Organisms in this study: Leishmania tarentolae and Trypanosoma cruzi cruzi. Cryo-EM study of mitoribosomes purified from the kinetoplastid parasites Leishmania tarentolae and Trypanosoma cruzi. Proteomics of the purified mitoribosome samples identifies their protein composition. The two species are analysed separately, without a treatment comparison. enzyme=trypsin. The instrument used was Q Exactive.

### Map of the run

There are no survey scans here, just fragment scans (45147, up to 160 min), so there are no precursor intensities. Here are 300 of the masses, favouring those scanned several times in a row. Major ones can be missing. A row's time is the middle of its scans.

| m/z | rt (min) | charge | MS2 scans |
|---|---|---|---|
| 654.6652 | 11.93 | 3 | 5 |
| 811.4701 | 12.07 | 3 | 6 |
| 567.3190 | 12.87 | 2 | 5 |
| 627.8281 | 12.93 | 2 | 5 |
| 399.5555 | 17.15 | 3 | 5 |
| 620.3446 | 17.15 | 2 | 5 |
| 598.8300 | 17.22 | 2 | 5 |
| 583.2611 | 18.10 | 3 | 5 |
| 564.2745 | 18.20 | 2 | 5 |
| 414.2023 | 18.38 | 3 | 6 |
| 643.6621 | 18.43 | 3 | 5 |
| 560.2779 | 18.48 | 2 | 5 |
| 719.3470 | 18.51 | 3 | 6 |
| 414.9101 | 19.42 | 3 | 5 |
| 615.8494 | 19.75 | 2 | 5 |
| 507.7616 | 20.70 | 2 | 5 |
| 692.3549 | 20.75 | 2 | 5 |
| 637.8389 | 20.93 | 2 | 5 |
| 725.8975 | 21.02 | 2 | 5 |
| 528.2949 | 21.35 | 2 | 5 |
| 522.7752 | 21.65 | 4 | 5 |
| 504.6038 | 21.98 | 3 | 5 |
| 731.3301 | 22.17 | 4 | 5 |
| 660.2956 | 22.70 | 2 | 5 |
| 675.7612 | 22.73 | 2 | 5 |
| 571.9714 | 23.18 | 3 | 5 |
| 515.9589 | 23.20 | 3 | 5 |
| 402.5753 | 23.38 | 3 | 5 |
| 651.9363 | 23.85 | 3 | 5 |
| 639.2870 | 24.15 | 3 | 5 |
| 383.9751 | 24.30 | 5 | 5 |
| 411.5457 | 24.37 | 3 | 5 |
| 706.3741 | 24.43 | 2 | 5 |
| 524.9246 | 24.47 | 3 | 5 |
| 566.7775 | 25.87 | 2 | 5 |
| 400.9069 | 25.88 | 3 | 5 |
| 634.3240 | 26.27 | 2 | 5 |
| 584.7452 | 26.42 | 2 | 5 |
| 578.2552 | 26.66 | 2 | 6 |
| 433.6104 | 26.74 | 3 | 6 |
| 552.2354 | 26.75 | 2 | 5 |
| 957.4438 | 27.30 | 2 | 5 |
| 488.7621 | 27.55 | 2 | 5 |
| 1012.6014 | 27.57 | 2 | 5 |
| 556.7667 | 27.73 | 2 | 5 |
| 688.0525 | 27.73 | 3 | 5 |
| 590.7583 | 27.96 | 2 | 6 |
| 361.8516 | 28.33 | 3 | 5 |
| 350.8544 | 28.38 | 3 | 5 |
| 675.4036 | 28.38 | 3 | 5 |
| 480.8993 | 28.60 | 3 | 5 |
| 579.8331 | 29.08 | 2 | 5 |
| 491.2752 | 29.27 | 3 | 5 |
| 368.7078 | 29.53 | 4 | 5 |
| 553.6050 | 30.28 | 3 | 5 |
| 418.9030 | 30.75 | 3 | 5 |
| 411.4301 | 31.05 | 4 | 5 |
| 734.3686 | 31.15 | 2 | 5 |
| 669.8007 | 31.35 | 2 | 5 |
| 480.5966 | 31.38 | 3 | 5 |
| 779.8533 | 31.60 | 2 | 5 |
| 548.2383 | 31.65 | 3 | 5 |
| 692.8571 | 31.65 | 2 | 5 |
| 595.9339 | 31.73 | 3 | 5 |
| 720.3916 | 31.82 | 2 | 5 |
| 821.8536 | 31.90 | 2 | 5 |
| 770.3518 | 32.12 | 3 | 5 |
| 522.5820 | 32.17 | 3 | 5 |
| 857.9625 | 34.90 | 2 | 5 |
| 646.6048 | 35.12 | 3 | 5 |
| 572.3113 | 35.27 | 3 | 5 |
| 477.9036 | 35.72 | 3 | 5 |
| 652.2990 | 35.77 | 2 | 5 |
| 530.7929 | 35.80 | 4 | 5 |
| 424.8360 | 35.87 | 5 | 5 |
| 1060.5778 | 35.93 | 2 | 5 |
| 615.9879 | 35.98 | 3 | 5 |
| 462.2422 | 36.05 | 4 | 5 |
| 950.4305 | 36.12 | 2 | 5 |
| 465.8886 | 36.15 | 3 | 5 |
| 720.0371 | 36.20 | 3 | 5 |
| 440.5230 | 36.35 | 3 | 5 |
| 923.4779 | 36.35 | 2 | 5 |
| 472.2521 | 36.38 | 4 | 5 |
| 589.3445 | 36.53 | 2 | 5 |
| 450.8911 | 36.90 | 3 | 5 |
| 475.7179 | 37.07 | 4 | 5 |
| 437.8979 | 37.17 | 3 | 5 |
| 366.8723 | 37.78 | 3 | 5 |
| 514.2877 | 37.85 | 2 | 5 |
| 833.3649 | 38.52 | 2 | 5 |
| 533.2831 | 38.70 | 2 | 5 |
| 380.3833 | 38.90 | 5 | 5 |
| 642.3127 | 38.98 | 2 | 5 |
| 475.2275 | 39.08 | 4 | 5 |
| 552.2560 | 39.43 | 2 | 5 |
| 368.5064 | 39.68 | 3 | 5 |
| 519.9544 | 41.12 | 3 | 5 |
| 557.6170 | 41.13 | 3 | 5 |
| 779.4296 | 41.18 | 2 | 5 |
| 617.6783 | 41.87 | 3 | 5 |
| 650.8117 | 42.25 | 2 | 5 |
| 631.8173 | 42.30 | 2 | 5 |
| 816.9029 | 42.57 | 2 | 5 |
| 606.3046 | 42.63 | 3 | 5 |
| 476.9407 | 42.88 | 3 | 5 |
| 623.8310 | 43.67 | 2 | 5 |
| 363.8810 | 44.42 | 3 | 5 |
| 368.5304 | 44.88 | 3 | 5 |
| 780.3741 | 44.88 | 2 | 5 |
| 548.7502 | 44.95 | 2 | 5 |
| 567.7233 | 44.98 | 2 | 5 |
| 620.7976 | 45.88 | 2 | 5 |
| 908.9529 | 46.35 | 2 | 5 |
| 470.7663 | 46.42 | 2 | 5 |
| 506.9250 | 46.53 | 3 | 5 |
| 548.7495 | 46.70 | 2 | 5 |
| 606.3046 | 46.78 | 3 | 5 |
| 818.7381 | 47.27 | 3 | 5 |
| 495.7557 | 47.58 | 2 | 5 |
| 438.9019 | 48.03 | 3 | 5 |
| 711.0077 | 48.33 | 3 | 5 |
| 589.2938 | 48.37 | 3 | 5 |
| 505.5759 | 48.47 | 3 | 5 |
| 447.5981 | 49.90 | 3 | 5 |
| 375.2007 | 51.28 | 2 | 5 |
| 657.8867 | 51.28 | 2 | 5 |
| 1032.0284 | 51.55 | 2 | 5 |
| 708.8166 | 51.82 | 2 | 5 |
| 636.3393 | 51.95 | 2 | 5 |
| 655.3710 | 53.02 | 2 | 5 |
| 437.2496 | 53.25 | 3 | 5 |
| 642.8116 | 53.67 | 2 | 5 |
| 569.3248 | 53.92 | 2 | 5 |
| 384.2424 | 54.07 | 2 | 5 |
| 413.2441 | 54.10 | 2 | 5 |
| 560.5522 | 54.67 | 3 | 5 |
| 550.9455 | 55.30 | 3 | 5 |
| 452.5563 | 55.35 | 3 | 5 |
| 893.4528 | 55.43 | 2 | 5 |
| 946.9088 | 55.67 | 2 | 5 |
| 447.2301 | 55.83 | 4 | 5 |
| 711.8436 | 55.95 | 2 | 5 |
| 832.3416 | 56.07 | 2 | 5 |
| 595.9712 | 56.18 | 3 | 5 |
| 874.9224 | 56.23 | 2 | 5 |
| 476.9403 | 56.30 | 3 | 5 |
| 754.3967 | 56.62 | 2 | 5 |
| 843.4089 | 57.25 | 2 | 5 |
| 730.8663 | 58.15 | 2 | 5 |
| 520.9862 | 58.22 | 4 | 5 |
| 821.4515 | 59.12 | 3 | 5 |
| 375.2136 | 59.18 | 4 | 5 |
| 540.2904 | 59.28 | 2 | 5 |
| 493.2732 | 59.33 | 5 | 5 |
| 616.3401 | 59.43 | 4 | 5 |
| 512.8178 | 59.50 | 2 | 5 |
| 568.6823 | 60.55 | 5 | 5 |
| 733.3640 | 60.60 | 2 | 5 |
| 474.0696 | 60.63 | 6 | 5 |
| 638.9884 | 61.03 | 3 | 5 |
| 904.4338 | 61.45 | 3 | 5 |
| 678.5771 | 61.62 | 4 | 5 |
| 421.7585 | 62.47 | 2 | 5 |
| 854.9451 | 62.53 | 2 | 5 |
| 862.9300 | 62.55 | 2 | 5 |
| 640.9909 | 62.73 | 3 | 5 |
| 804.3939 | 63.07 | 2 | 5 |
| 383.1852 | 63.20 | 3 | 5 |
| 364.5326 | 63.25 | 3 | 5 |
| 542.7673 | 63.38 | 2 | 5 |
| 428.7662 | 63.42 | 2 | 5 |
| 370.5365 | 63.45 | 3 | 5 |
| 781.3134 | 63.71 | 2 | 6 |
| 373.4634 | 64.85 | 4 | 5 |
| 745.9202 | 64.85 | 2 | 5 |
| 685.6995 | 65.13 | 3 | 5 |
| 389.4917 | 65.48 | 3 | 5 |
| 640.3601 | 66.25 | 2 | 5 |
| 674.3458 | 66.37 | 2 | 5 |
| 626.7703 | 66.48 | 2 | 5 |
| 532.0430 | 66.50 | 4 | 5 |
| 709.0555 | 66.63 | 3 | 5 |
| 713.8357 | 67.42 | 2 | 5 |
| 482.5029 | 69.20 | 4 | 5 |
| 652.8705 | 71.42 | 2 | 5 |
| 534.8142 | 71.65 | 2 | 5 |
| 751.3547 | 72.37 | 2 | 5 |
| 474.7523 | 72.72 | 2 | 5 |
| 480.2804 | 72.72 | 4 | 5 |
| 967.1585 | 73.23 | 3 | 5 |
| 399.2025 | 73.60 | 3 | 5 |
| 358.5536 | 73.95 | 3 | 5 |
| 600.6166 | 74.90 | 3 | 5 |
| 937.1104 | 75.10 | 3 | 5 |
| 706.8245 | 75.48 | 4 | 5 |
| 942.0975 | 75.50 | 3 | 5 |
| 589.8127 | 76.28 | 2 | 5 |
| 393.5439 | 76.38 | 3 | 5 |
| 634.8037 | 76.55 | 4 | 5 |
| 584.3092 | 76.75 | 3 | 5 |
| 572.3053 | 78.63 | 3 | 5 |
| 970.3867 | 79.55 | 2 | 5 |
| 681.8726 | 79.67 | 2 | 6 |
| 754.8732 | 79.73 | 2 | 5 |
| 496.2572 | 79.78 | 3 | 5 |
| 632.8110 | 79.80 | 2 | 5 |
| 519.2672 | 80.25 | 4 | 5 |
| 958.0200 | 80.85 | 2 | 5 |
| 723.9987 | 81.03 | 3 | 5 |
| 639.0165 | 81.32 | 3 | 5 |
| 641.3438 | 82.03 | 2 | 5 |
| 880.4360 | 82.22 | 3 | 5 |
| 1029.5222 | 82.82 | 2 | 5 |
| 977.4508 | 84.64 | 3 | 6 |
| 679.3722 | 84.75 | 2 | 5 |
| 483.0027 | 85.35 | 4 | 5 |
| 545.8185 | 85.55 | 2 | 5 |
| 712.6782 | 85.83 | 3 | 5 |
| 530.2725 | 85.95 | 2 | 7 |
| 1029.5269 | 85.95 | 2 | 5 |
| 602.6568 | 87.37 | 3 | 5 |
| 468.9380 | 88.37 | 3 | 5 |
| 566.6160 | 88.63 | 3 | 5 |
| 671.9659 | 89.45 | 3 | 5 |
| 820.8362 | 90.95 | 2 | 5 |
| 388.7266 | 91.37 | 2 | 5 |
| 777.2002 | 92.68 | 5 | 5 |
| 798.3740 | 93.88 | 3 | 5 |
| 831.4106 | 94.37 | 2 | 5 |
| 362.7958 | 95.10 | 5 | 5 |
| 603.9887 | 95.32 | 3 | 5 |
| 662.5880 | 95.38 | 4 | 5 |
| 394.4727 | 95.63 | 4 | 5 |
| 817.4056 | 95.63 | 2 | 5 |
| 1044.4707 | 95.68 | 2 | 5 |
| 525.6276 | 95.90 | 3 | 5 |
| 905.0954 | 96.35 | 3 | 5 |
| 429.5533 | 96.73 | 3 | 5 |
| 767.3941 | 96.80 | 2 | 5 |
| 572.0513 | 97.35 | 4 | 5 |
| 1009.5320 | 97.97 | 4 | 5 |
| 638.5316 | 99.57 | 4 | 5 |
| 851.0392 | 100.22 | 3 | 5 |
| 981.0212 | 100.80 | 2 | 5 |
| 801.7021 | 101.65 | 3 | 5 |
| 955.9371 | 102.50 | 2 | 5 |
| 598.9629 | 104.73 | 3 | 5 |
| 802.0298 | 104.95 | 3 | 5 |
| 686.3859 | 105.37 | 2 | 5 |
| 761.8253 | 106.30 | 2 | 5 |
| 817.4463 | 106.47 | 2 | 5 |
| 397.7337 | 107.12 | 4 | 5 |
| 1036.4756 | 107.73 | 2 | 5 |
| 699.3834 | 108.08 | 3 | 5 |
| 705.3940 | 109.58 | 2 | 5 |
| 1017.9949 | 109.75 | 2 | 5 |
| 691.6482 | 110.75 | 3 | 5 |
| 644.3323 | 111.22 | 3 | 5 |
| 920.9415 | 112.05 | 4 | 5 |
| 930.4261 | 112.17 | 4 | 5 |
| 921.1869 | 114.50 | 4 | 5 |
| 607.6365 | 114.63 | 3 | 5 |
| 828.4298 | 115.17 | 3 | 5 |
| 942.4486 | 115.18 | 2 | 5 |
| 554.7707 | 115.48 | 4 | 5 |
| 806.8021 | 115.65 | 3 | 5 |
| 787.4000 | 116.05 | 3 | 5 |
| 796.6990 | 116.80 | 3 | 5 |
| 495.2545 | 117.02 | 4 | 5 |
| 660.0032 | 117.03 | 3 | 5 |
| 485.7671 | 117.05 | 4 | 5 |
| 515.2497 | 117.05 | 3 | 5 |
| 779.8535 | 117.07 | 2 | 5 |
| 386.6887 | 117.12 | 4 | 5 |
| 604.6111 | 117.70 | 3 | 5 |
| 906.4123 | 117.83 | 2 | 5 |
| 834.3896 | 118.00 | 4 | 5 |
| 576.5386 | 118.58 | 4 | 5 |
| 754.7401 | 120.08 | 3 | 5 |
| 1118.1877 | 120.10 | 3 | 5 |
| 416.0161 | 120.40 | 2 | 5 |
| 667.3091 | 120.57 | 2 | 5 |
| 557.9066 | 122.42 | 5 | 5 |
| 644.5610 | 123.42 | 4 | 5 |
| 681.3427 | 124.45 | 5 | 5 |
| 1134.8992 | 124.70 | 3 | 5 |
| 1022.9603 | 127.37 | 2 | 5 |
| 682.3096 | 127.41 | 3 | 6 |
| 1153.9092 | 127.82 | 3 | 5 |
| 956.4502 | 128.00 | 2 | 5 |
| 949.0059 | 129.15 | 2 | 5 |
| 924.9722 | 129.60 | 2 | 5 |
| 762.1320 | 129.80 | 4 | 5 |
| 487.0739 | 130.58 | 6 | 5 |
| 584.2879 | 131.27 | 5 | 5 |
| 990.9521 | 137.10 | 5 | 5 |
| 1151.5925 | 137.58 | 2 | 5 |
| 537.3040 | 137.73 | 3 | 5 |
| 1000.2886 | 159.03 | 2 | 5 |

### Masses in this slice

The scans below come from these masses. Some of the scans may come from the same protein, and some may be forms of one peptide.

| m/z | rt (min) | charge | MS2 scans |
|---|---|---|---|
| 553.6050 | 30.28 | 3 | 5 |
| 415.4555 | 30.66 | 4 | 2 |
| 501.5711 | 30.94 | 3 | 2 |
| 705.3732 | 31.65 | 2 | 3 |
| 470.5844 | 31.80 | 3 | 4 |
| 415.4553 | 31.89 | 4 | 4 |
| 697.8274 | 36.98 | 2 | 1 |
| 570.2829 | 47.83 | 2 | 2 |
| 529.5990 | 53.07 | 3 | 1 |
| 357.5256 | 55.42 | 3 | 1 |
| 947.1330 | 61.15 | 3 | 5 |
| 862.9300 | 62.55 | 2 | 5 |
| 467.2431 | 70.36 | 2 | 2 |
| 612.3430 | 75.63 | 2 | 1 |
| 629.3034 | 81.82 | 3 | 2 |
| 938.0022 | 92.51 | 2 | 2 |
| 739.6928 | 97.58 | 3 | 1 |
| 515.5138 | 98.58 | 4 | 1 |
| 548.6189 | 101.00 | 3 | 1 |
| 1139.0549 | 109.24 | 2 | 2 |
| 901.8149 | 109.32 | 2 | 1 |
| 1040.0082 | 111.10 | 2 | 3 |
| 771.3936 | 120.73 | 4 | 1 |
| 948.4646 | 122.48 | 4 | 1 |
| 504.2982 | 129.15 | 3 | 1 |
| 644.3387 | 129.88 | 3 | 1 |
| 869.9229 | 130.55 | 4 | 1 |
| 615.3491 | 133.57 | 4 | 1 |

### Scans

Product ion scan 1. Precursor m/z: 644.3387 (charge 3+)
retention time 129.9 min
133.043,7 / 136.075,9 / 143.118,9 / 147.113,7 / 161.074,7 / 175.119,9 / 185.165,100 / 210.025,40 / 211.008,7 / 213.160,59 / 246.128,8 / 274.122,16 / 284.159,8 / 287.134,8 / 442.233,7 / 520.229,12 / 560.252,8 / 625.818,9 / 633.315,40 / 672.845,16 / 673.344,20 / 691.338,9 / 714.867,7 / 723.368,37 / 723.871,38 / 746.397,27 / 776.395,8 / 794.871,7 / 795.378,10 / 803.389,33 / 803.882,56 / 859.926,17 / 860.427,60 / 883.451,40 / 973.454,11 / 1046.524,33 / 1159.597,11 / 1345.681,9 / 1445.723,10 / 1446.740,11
Assignments: y1 at 175.119, y4 at 520.229, y5 at 633.315, y6 at 746.397, y7 at 883.451, y7²⁺ at 442.233, y8 at 1046.524, y9 at 1159.597, y11²⁺ at 672.845, y12 at 1445.723, y12²⁺ at 723.368, y13²⁺ at 803.389, y14²⁺ at 859.926, b2 at 213.160, y12-NH3²⁺ at 714.867, y13-NH3²⁺ at 794.871, a2 at 185.165, internal LC(+57.02)-CO at 246.128, internal LC(+57.02) at 274.122, internal TGQ at 287.134, imm. C(cam) at 133.043, imm. Y at 136.075, y11²⁺ iso1 at 673.344, y12²⁺ iso1 at 723.871, y13-NH3²⁺ iso1 at 795.378
Possible peptides:
- LVLC(+57.02)TGQLYHILNAC(+57.02)R 99%

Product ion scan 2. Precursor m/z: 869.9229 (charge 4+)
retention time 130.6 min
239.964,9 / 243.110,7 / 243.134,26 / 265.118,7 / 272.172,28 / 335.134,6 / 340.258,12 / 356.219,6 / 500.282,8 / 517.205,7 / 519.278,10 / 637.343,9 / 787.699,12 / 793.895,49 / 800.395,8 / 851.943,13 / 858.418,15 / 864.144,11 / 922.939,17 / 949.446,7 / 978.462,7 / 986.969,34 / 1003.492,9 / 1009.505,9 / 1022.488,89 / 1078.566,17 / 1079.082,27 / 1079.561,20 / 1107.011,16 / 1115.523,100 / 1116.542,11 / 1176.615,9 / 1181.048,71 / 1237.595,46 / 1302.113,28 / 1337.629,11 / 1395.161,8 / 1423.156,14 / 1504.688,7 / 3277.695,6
Assignments: y2 at 272.172, y4 at 500.282, y5 at 637.343, y6 at 800.395, y13²⁺ at 793.895, y14²⁺ at 858.418, y15²⁺ at 922.939, y16²⁺ at 986.969, y17²⁺ at 1022.488, y18²⁺ at 1115.523, y19²⁺ at 1181.048, y19³⁺ at 787.699, y20²⁺ at 1237.595, y21²⁺ at 1302.113, y22²⁺ at 1337.629, y24²⁺ at 1423.156, y25²⁺ at 1504.688, b3 at 340.258, y16-NH3²⁺ at 978.462, y18-NH3²⁺ at 1107.011, internal NQ at 243.110, internal LE at 243.134, internal YGN at 335.134, internal LLE at 356.219, internal LLEY at 519.278
Possible peptides:
- LLLEYGNAELMWAQEEPRNQGAYYHVEPR 99%

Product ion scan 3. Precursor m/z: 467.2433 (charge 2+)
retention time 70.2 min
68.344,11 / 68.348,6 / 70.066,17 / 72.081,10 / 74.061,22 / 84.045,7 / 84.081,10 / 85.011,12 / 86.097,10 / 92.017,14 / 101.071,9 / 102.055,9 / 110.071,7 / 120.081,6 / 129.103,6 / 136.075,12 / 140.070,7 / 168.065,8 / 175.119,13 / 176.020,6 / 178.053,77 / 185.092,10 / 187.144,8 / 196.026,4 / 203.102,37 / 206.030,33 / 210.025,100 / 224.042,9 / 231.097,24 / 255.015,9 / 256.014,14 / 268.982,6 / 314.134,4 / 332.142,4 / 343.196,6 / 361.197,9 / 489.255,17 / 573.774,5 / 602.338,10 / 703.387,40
Assignments: y1 at 175.119, y2 at 361.197, y3 at 489.255, y4 at 602.338, y5 at 703.387, b2 at 231.097, b3 at 332.142, y5-H2O²⁺ at 343.196, b3-H2O at 314.134, a1 at 102.055, a2 at 203.102, imm. T at 74.061, imm. E-H2O at 84.045, imm. L/I at 86.097, imm. Q at 101.071
Possible peptides:
- ETTLQWR 98%

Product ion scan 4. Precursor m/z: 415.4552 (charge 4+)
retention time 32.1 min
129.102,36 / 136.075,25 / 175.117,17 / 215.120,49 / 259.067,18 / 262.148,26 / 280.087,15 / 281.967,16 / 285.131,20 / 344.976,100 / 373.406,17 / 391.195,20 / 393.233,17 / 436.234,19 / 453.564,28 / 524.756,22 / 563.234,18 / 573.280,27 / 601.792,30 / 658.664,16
Assignments: y1 at 175.117, y2 at 262.148, y3 at 391.195, y5 at 563.234, y9²⁺ at 524.756, y10²⁺ at 573.280, y11²⁺ at 601.792, imm. Y at 136.075
Possible peptides:
- RYHGPERTVGDESR 99%

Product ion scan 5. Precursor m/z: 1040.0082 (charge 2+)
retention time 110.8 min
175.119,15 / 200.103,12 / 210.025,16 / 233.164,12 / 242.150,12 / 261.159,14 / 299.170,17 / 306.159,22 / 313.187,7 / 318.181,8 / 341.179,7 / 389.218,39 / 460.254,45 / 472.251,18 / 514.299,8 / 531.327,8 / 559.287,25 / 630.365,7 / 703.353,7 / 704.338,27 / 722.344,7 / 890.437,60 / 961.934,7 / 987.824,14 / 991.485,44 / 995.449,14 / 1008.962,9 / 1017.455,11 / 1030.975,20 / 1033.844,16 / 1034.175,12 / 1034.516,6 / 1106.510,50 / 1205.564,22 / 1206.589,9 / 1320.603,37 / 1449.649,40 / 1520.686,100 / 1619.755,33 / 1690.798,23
Assignments: y1 at 175.119, y4 at 472.251, y5 at 559.287, y6 at 722.344, y8 at 890.437, y9 at 991.485, y10 at 1106.510, y12 at 1320.603, y13 at 1449.649, y14 at 1520.686, y15 at 1619.755, y16 at 1690.798, b2 at 261.159, b3 at 389.218, b4 at 460.254, b6 at 630.365, y6-H2O at 704.338, a2 at 233.164, internal QA at 200.103, internal LQ at 242.150, internal QAV at 299.170, internal LQA at 313.187
Possible peptides:
- FLQAVAEDVDTPAYSPAER 99%

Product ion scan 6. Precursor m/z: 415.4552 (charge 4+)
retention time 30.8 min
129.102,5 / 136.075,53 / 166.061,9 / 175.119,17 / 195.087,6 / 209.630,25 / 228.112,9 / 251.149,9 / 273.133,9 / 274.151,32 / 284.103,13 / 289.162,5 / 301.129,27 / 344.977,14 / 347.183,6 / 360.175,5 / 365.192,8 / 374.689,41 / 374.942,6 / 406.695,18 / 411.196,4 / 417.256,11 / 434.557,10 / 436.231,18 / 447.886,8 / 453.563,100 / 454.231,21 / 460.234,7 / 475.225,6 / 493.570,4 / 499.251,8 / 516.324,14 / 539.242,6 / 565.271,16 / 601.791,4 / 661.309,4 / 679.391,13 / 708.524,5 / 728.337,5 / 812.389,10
Assignments: y1 at 175.119, y3²⁺ at 209.630, y4²⁺ at 274.151, y6²⁺ at 360.175, y8²⁺ at 460.234, y11³⁺ at 434.557, y12³⁺ at 453.563, y13⁴⁺ at 374.689, b2 at 301.129, b9²⁺ at 499.251, a2 at 273.133, precursor-NH3⁴⁺ at 411.196, internal HG at 195.087, imm. Y at 136.075, y13⁴⁺ iso1 at 374.942
Possible peptides:
- YHGPERTVGDESRR 99%
Looks chimeric with: HLNAEYVNRK [z=3] - b2 at 251.149, b3 at 365.192, y3 at 417.256, b4 at 436.231, y4 at 516.324, b5 at 565.271, y5 at 679.391, b6 at 728.337

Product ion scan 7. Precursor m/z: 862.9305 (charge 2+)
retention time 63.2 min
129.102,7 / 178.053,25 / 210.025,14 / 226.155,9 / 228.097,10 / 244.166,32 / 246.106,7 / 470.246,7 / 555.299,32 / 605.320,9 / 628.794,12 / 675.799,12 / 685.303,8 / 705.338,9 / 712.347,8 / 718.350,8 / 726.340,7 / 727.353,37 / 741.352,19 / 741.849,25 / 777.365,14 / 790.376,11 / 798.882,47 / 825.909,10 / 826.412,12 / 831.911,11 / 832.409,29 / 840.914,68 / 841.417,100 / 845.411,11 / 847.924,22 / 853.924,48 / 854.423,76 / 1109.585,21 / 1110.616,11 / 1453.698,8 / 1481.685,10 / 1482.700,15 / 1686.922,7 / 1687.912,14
Assignments: -
Possible peptides: unassigned

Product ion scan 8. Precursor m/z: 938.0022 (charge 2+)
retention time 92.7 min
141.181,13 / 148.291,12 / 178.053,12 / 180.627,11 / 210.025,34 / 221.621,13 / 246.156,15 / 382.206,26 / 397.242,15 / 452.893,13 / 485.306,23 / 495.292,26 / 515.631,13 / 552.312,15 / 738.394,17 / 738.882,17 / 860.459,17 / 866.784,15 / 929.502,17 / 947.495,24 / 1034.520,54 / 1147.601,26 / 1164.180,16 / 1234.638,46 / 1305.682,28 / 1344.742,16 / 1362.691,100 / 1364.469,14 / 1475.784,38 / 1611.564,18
Assignments: y2 at 246.156, y8 at 860.459, y9 at 947.495, y10 at 1034.520, y11 at 1147.601, y12 at 1234.638, y13 at 1305.682, y14 at 1362.691, y15 at 1475.784, y15²⁺ at 738.394, b5-H2O at 382.206, b6-H2O at 495.292, b7-H2O at 552.312
Possible peptides:
- GLGTALGASLSSTANKAEAR 90%

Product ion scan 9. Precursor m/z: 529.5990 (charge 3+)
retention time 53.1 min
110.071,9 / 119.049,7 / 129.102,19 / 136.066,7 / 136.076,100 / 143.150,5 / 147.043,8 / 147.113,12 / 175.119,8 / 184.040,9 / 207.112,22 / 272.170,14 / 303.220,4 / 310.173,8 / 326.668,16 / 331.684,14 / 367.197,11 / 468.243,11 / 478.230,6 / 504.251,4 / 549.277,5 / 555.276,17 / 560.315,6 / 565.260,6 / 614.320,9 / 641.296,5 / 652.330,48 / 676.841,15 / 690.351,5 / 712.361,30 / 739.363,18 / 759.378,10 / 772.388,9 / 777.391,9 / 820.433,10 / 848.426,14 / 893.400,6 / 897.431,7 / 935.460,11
Assignments: y1 at 147.113, y2 at 310.173, y3 at 367.197, y4 at 468.243, y5 at 555.276, y6 at 652.330, y6²⁺ at 326.668, y7 at 739.363, y9 at 897.431, y13²⁺ at 676.841, y14²⁺ at 712.361, b6 at 690.351, b7 at 777.391, b8 at 848.426, b9 at 935.460, y1-H2O at 129.102, b7-H2O at 759.378, a2 at 207.112, a8 at 820.433, imm. Y at 136.076
Possible peptides:
- YAGREISASPSTGYK 99%

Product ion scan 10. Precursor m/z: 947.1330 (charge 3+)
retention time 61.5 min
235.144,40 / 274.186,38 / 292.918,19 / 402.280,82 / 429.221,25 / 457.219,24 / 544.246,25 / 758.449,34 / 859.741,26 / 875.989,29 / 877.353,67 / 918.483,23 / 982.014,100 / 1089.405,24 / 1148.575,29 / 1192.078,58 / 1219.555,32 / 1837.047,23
Assignments: -
Possible peptides: unknown

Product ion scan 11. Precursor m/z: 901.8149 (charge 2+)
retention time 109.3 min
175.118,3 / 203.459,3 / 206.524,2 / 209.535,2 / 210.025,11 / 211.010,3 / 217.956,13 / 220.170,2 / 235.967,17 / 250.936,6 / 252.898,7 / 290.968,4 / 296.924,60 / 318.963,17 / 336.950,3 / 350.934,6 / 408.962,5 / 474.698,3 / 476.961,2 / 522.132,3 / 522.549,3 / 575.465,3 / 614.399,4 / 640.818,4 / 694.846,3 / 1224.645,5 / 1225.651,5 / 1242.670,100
Assignments: -
Possible peptides: none found

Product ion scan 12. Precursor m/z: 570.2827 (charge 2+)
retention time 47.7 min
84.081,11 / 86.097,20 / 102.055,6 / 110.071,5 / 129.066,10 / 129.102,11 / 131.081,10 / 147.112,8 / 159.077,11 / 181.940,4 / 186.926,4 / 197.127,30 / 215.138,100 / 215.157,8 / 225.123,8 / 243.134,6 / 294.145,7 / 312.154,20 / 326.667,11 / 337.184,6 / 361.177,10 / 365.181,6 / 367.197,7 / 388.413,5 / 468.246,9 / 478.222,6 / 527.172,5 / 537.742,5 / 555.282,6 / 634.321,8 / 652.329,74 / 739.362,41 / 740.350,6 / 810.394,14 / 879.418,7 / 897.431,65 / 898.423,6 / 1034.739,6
Against scan 9, this peptide measures about 447.22 Da lighter. The peaks in common include that scan's y1, y3, y4, y5, y6, y6²⁺, y7 and y9. Shifted by that mass: that scan's b6 to 243.134 (b2 here).
Assignments: y1 at 147.112, y3 at 367.197, y4 at 468.246, y5 at 555.282, y6 at 652.329, y6²⁺ at 326.667, y7 at 739.362, y8 at 810.394, y9 at 897.431, b2 at 243.134, y1-H2O at 129.102, y6-H2O at 634.321, y7-H2O²⁺ at 361.177, y9-H2O at 879.418, b2-H2O at 225.123, b3-H2O at 312.154, a1 at 102.055, a2 at 215.138, internal SA-CO at 131.081, internal SA at 159.077, imm. K-NH3 at 84.081, imm. L/I at 86.097
Possible peptides:
- EISASPSTGYK 99%

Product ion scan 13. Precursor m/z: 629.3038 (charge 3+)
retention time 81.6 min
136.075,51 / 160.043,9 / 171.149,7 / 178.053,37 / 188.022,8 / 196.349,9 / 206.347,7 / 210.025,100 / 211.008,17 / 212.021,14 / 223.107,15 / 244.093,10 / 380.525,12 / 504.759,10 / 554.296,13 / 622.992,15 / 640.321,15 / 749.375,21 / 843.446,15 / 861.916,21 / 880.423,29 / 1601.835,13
Assignments: y7 at 749.375, y8 at 880.423, y9²⁺ at 504.759, y10²⁺ at 554.296, y12²⁺ at 640.321, y16²⁺ at 861.916, a2 at 223.107, imm. Y at 136.075
Possible peptides:
- YSDQLGDVKMESTAVSR 90%

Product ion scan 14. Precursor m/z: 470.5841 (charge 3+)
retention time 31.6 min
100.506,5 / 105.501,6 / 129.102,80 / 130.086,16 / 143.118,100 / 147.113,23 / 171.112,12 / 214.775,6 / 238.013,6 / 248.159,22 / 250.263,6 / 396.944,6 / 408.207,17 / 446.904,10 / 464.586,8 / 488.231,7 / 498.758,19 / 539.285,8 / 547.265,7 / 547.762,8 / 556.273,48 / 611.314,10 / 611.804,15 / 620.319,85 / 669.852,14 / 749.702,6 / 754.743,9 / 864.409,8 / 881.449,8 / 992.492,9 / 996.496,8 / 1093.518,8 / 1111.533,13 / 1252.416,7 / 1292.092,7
Assignments: y1 at 147.113, y2 at 248.159, y4 at 539.285, y8 at 996.496, y8²⁺ at 498.758, y9 at 1111.533, y9²⁺ at 556.273, y10²⁺ at 620.319, y11²⁺ at 669.852, y11³⁺ at 446.904, b2 at 171.112, y1-H2O at 129.102, y1-NH3 at 130.086, y9-H2O at 1093.518, y9-H2O²⁺ at 547.265, y9-NH3²⁺ at 547.762, y10-H2O²⁺ at 611.314, y10-NH3²⁺ at 611.804, a2 at 143.118, precursor-H2O³⁺ at 464.586
Possible peptides:
- AVKDSVRDYQTK 99%

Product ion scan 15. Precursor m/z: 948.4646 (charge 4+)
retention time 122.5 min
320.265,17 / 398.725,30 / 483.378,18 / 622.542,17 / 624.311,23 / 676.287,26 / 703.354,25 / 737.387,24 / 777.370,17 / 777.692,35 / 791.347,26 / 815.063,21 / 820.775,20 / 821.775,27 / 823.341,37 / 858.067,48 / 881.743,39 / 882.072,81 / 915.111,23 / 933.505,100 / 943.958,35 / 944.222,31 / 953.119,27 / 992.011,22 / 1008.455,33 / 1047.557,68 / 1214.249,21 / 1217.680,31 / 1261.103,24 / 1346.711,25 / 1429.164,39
Assignments: y5 at 624.311, y6 at 737.387, y8 at 933.505, y9 at 1047.557, y11 at 1217.680, y12 at 1346.711, b7 at 823.341, b9 at 1008.455, b12²⁺ at 676.287, b14²⁺ at 791.347, b21³⁺ at 777.370, b22³⁺ at 815.063, b23³⁺ at 858.067, b24³⁺ at 881.743, b24³⁺ iso1 at 882.072
Possible peptides:
- STMTMRN(+0.98)GKPMDTELLSNPSHLEAVNPVLQGYTR via the M+2 peak 90%

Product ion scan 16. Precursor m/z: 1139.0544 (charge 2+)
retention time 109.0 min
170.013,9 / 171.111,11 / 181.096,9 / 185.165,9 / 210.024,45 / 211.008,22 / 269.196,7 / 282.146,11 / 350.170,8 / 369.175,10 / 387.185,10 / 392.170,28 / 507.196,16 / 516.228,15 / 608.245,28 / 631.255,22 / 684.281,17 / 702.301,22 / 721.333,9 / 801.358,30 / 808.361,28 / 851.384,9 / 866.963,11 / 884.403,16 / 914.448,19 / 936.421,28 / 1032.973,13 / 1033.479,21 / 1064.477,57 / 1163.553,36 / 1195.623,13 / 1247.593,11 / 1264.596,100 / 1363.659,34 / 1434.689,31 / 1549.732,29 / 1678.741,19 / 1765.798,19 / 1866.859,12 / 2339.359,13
Assignments: y3 at 392.170, y4 at 507.196, y5 at 608.245, y6 at 721.333, y7 at 808.361, y8 at 936.421, y9 at 1064.477, y10 at 1163.553, y11 at 1264.596, y12 at 1363.659, y13 at 1434.689, y14 at 1549.732, y16 at 1765.798, y17 at 1866.859, y19²⁺ at 1032.973, b9 at 914.448, b12-H2O at 1195.623, a2 at 185.165, internal AV at 171.111, internal PTTS at 387.185, internal PTTSE at 516.228, internal PTTSED at 631.255, y19²⁺ iso1 at 1033.479
Possible peptides:
- VLPTTSEDAVTVQQSLTDC(+57.02)GR 99%

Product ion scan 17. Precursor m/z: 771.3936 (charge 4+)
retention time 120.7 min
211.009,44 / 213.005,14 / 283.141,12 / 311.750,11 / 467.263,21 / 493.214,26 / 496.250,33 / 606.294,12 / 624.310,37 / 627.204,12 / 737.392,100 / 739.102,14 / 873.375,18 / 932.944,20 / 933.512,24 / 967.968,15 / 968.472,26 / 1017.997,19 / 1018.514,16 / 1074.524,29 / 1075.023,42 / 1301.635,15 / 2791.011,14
Assignments: y4 at 496.250, y5 at 624.310, y6 at 737.392, y8 at 933.512, y8²⁺ at 467.263, b8 at 873.375, b18²⁺ at 967.968, b20²⁺ at 1074.524, y5-H2O at 606.294, b3-NH3 at 283.141, b18²⁺ iso1 at 968.472, b20²⁺ iso1 at 1075.023
Possible peptides:
- NGKPMDTELLSNPSHLEAVNPVLQGYTR via the M+2 peak 35%
- NGKPMDTELLSN(+0.98)PSHLEAVNPVLQGYTR via the M+1 peak 15%
- other 50%

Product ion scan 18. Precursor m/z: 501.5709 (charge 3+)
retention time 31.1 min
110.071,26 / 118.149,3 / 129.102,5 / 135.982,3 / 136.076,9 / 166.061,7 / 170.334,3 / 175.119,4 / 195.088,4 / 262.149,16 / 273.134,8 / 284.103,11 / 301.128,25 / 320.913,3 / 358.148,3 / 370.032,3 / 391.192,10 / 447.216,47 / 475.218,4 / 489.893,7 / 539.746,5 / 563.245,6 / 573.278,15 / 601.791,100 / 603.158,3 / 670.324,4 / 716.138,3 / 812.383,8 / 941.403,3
Relative to scan 4, this peptide measures about 156.10 Da lighter. Shared peaks include scan 4's y1, y2, y3, y5, y10²⁺ and y11²⁺.
Assignments: y1 at 175.119, y2 at 262.149, y3 at 391.192, y5 at 563.245, y10²⁺ at 573.278, y11²⁺ at 601.791, y12²⁺ at 670.324, y12³⁺ at 447.216, b2 at 301.128, b3 at 358.148, a2 at 273.134, internal HG at 195.088, imm. H at 110.071, imm. Y at 136.076
Possible peptides:
- YHGPERTVGDESR 99%

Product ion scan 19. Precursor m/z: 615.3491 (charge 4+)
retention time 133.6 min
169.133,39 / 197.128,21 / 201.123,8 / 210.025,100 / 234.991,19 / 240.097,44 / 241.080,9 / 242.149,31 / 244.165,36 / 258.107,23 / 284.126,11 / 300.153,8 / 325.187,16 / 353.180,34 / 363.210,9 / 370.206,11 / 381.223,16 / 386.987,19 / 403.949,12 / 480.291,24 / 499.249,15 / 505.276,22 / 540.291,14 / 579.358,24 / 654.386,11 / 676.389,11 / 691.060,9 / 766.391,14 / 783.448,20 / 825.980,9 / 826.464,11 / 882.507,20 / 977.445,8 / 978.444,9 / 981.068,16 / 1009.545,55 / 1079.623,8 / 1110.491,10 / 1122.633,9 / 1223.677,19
Assignments: y2 at 244.165, y3 at 381.223, y4 at 480.291, y5 at 579.358, y7 at 783.448, y9 at 1009.545, y9²⁺ at 505.276, y10 at 1122.633, y11 at 1223.677, y12²⁺ at 676.389, y16²⁺ at 882.507, b2 at 258.107, b4 at 499.249, b2-H2O at 240.097, b2-NH3 at 241.080, b3-H2O at 353.180, internal PV-CO at 169.133, internal PV at 197.128, internal QL at 242.149, internal PEG at 284.126, internal LDA at 300.153, internal QPV at 325.187, internal QLQ at 370.206
Possible peptides:
- EQLQPVLDALKTLPEGFVVHPK 99%

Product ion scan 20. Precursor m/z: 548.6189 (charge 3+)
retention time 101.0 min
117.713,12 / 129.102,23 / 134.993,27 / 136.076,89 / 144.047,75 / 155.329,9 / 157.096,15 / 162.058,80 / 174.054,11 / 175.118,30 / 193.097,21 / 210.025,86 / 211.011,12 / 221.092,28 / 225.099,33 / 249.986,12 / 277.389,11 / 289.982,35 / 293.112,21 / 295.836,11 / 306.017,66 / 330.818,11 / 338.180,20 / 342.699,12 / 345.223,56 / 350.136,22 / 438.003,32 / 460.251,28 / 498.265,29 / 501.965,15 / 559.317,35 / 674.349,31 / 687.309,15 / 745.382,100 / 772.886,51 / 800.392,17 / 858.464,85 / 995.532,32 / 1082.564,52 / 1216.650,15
Assignments: y1 at 175.118, y3 at 345.223, y4 at 460.251, y5 at 559.317, y6 at 674.349, y7 at 745.382, y8 at 858.464, y9 at 995.532, y9²⁺ at 498.265, y10 at 1082.564, y14²⁺ at 772.886, b2 at 157.096, a2 at 129.102, internal GY-CO at 193.097, internal GY at 221.092, internal SH at 225.099, internal YE at 293.112, internal LSH at 338.180, internal GYE at 350.136, imm. Y at 136.076
Possible peptides:
- VGYELSHIADVDVAR 99%

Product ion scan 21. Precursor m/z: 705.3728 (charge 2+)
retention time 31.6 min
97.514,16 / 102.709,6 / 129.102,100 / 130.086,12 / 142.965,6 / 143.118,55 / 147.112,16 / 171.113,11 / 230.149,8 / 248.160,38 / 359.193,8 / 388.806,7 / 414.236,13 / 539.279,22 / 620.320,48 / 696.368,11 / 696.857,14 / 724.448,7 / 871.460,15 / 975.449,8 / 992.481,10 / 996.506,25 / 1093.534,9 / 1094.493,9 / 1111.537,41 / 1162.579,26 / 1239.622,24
The same neutral mass as scan 14, in a different charge state and at about the same time. Shared peaks include scan 14's b2, y1, y2, y4, y8, y9 and y10²⁺.
Assignments: y1 at 147.112, y2 at 248.160, y4 at 539.279, y8 at 996.506, y9 at 1111.537, y10 at 1239.622, y10²⁺ at 620.320, b2 at 171.113, b4 at 414.236, b8 at 871.460, b10 at 1162.579, y1-H2O at 129.102, y1-NH3 at 130.086, y2-H2O at 230.149, y3-NH3 at 359.193, y9-H2O at 1093.534, y9-NH3 at 1094.493, a2 at 143.118, precursor-H2O²⁺ at 696.368, precursor-NH3²⁺ at 696.857
Possible peptides:
- AVKDSVRDYQTK 99%

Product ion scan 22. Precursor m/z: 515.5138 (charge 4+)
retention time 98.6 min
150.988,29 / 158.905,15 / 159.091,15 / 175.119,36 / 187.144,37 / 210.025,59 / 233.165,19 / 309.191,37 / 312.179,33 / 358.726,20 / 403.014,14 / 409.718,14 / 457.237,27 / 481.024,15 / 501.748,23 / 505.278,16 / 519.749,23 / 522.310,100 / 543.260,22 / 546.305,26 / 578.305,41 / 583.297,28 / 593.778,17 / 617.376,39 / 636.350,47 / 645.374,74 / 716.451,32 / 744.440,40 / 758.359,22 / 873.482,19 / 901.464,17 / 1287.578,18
Assignments: y1 at 175.119, y2 at 312.179, y4 at 522.310, y5 at 636.350, y8²⁺ at 457.237, y10²⁺ at 543.260, y11²⁺ at 593.778, b4 at 546.305, b5 at 645.374, b6 at 744.440, b7 at 873.482, y4-NH3 at 505.278, a2 at 233.165, a5 at 617.376
Possible peptides:
- FLREVVETGDGGYNPLHR 99%

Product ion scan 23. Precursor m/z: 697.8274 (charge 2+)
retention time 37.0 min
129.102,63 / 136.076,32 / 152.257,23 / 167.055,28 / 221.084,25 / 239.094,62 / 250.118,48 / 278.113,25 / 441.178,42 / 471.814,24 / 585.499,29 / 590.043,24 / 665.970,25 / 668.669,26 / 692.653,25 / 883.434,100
Assignments: y9 at 883.434, b2 at 278.113, b3 at 441.178, a2 at 250.118, imm. Y at 136.076
Possible peptides:
- NYYAPHTSSAGAR 65%
- other 35%

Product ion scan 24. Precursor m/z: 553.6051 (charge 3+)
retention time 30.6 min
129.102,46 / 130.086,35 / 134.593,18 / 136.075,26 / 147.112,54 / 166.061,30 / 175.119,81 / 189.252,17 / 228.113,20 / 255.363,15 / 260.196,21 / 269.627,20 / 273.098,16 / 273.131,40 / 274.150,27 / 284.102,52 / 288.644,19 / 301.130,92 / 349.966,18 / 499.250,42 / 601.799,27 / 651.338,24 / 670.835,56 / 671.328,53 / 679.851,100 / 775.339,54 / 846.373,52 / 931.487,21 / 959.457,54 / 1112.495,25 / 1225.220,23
Same neutral mass as scan 6, in a different charge state and at about the same time. Recurring here: scan 6's b2, b9²⁺, y1 and y4²⁺.
Assignments: y1 at 175.119, y4²⁺ at 274.150, y11²⁺ at 651.338, y12²⁺ at 679.851, b2 at 301.130, b9²⁺ at 499.250, b10 at 1112.495, y12-H2O²⁺ at 670.835, y12-NH3²⁺ at 671.328, a2 at 273.131, imm. Y at 136.075
Possible peptides:
- YHGPERTVGDESRR 90%

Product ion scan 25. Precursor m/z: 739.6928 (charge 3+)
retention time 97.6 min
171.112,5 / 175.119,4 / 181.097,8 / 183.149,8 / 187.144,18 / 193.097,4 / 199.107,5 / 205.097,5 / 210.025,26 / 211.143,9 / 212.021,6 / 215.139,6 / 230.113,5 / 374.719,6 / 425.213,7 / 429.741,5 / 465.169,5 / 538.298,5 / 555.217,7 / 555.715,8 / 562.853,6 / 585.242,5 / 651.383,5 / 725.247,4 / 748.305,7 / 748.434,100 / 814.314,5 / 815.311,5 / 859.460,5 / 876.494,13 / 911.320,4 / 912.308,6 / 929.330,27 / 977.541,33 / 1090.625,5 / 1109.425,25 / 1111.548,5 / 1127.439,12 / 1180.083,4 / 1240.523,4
Assignments: y1 at 175.119, y3 at 425.213, y4 at 538.298, y5 at 651.383, y6 at 748.434, y6²⁺ at 374.719, y7 at 876.494, y8 at 977.541, y9 at 1090.625, b2 at 205.097, b5 at 585.242, b7 at 814.314, b8 at 929.330, b8²⁺ at 465.169, b10 at 1127.439, b11 at 1240.523, y7-NH3 at 859.460, y7-H2O²⁺ at 429.741, b8-H2O at 911.320, b8-NH3 at 912.308, b10-H2O at 1109.425, b10-H2O²⁺ at 555.217, b10-NH3²⁺ at 555.715, internal PT-CO at 171.112, internal PT-H2O at 181.097, internal PL-CO at 183.149, internal TI-CO at 187.144, internal PT at 199.107, internal PL at 211.143, internal TI at 215.139, internal TQ at 230.113, b7 iso1 at 815.311
Possible peptides:
- FGHNENDDPTITQPLIYSR 99%

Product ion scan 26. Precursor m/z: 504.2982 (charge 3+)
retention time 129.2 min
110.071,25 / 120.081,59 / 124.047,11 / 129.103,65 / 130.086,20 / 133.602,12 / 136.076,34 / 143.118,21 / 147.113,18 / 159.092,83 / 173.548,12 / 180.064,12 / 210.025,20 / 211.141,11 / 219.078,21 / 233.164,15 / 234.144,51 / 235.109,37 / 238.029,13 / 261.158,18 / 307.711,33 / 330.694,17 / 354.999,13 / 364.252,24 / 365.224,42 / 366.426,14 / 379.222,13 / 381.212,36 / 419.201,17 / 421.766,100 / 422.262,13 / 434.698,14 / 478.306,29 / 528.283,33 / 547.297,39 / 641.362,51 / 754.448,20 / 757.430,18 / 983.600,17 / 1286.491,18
Assignments: y1 at 147.113, y2 at 234.144, y3 at 381.212, y4 at 528.283, y5 at 641.362, y6 at 754.448, b3 at 419.201, b4 at 547.297, b6 at 757.430, b6²⁺ at 379.222, b8 at 983.600, y1-H2O at 129.103, y1-NH3 at 130.086, a2 at 235.109, imm. F at 120.081
Possible peptides:
- DFRKPLILFFSK 99%

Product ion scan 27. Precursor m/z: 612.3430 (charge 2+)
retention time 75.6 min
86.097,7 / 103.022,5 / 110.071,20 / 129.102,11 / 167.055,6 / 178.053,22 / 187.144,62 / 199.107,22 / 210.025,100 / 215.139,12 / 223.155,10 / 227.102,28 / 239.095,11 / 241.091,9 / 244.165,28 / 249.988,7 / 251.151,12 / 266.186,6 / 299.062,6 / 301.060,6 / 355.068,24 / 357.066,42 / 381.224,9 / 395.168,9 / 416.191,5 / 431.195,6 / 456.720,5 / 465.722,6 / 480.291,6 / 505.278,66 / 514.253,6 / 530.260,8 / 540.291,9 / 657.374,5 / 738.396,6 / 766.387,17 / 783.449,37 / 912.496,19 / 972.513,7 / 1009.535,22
Compared with scan 19, this peptide measures about 1234.70 Da lighter. Recurring here: that scan's y2, y3, y4, y7, y9 and y9²⁺.
Assignments: y2 at 244.165, y3 at 381.224, y4 at 480.291, y7 at 783.449, y8 at 912.496, y9 at 1009.535, y9²⁺ at 505.278, b2 at 215.139, y1-H2O at 129.102, a2 at 187.144, internal PE-CO at 199.107, internal PE at 227.102, internal PEGF at 431.195, internal PEGFV at 530.260, imm. L/I at 86.097, imm. H at 110.071
Possible peptides:
- TLPEGFVVHPK 99%

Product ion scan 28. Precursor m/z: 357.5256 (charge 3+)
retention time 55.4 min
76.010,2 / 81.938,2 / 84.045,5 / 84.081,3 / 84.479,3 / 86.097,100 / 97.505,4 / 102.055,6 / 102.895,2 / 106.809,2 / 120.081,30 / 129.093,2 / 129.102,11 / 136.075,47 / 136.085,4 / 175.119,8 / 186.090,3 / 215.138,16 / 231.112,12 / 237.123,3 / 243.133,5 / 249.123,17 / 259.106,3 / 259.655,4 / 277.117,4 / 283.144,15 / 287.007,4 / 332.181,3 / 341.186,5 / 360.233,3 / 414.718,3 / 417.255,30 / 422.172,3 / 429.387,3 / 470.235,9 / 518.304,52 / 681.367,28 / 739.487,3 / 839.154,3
Assignments: y1 at 175.119, y3 at 360.233, y4 at 417.255, y5 at 518.304, y5²⁺ at 259.655, y6 at 681.367, y6²⁺ at 341.186, y7²⁺ at 414.718, b2 at 243.133, y6-H2O²⁺ at 332.181, y8-H2O²⁺ at 470.235, a2 at 215.138, internal EF-CO at 249.123, internal EF-H2O at 259.106, internal EF at 277.117, imm. E-H2O at 84.045, imm. K-NH3 at 84.081, imm. L/I at 86.097, imm. E at 102.055, imm. F at 120.081, imm. Y at 136.075
Possible peptides:
- IEFYTGGKR 99%

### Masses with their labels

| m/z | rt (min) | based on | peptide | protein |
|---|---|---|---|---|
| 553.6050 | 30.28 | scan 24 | YHGPERTVGDESRR | Uncharacterized protein (A0A640KKQ5) |
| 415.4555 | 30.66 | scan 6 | YHGPERTVGDESRR | Uncharacterized protein (A0A640KKQ5) |
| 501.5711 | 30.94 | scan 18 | YHGPERTVGDESR | Uncharacterized protein (A0A640KKQ5) |
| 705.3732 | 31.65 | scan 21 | AVKDSVRDYQTK | Uncharacterized protein (A0A640KKQ5) |
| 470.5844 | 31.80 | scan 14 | AVKDSVRDYQTK | Uncharacterized protein (A0A640KKQ5) |
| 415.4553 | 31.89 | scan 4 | RYHGPERTVGDESR | Uncharacterized protein (A0A640KKQ5) |
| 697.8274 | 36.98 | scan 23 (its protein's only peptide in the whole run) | NYYAPHTSSAGAR (uncertain) | Uncharacterized protein (A0A7J6XVR8), if the peptide is right (rests on one peptide) |
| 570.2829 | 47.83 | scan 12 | EISASPSTGYK | oxoglutarate dehydrogenase (succinyl-transferring) (A0A2V2WJP5) |
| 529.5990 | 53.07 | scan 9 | YAGREISASPSTGYK | oxoglutarate dehydrogenase (succinyl-transferring) (A0A2V2WJP5) |
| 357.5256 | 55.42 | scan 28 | IEFYTGGKR | oxoglutarate dehydrogenase (succinyl-transferring) (A0A2V2WJP5) |
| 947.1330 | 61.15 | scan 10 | unlabelled | - |
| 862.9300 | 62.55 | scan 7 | unlabelled | - |
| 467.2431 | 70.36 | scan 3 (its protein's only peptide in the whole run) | ETTLQWR | Treble clef zinc finger domain-containing protein (A0A640KE11) (rests on one peptide) |
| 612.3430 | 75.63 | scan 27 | TLPEGFVVHPK | oxoglutarate dehydrogenase (succinyl-transferring) (A0A2V2WJP5) |
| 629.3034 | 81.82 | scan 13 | YSDQLGDVKMESTAVSR | oxoglutarate dehydrogenase (succinyl-transferring) (A0A2V2WJP5) |
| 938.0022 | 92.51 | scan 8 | GLGTALGASLSSTANKAEAR | Treble clef zinc finger domain-containing protein (A0A7J6YHM5) |
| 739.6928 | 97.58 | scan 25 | FGHNENDDPTITQPLIYSR | oxoglutarate dehydrogenase (succinyl-transferring) (A0A2V2WJP5) |
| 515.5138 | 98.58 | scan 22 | FLREVVETGDGGYNPLHR | oxoglutarate dehydrogenase (succinyl-transferring) (A0A2V2WJP5) |
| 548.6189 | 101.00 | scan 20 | VGYELSHIADVDVAR | oxoglutarate dehydrogenase (succinyl-transferring) (A0A2V2WJP5) |
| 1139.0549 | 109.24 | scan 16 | VLPTTSEDAVTVQQSLTDC(+57.02)GR | oxoglutarate dehydrogenase (succinyl-transferring) (A0A2V2WJP5) |
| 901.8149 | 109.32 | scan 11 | unlabelled | - |
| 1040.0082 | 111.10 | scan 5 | FLQAVAEDVDTPAYSPAER | oxoglutarate dehydrogenase (succinyl-transferring) (A0A2V2WJP5) |
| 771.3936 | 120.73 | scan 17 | NGKPMDTELLSNPSHLEAVNPVLQGYTR via the M+2 peak (only a guess) | oxoglutarate dehydrogenase (succinyl-transferring) (A0A2V2WJP5), if the peptide is right |
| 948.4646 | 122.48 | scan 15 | STMTMRN(+0.98)GKPMDTELLSNPSHLEAVNPVLQGYTR via the M+2 peak | oxoglutarate dehydrogenase (succinyl-transferring) (A0A2V2WJP5) |
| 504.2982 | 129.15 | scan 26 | DFRKPLILFFSK | oxoglutarate dehydrogenase (succinyl-transferring) (A0A2V2WJP5) |
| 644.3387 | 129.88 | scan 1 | LVLC(+57.02)TGQLYHILNAC(+57.02)R | oxoglutarate dehydrogenase (succinyl-transferring) (A0A2V2WJP5) |
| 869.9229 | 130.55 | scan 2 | LLLEYGNAELMWAQEEPRNQGAYYHVEPR | oxoglutarate dehydrogenase (succinyl-transferring) (A0A2V2WJP5) |
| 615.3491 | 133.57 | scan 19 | EQLQPVLDALKTLPEGFVVHPK | oxoglutarate dehydrogenase (succinyl-transferring) (A0A2V2WJP5) |

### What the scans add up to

- Scans 1, 2, 5, 9, 12, 13, 15, 16, 19, 20, 22, 25, 26, 27 and 28: 15 peptides of oxoglutarate dehydrogenase (succinyl-transferring) (C3747_85g203, A0A2V2WJP5, Trypanosoma cruzi). These scans cover residues 98-118, 213-245, 359-392, 514-532, 598-636, 800-818, 846-857, 893-908, 935-972 and 976-990 of its 1006 residues. Scan 17 may belong here too.
- Scans 4, 6, 14, 18, 21 and 24: 4 peptides of Uncharacterized protein (LtaPh_2719700, A0A640KKQ5, Leishmania tarentolae). These scans cover residues 999-1013 and 1229-1240 of its 1249 residues.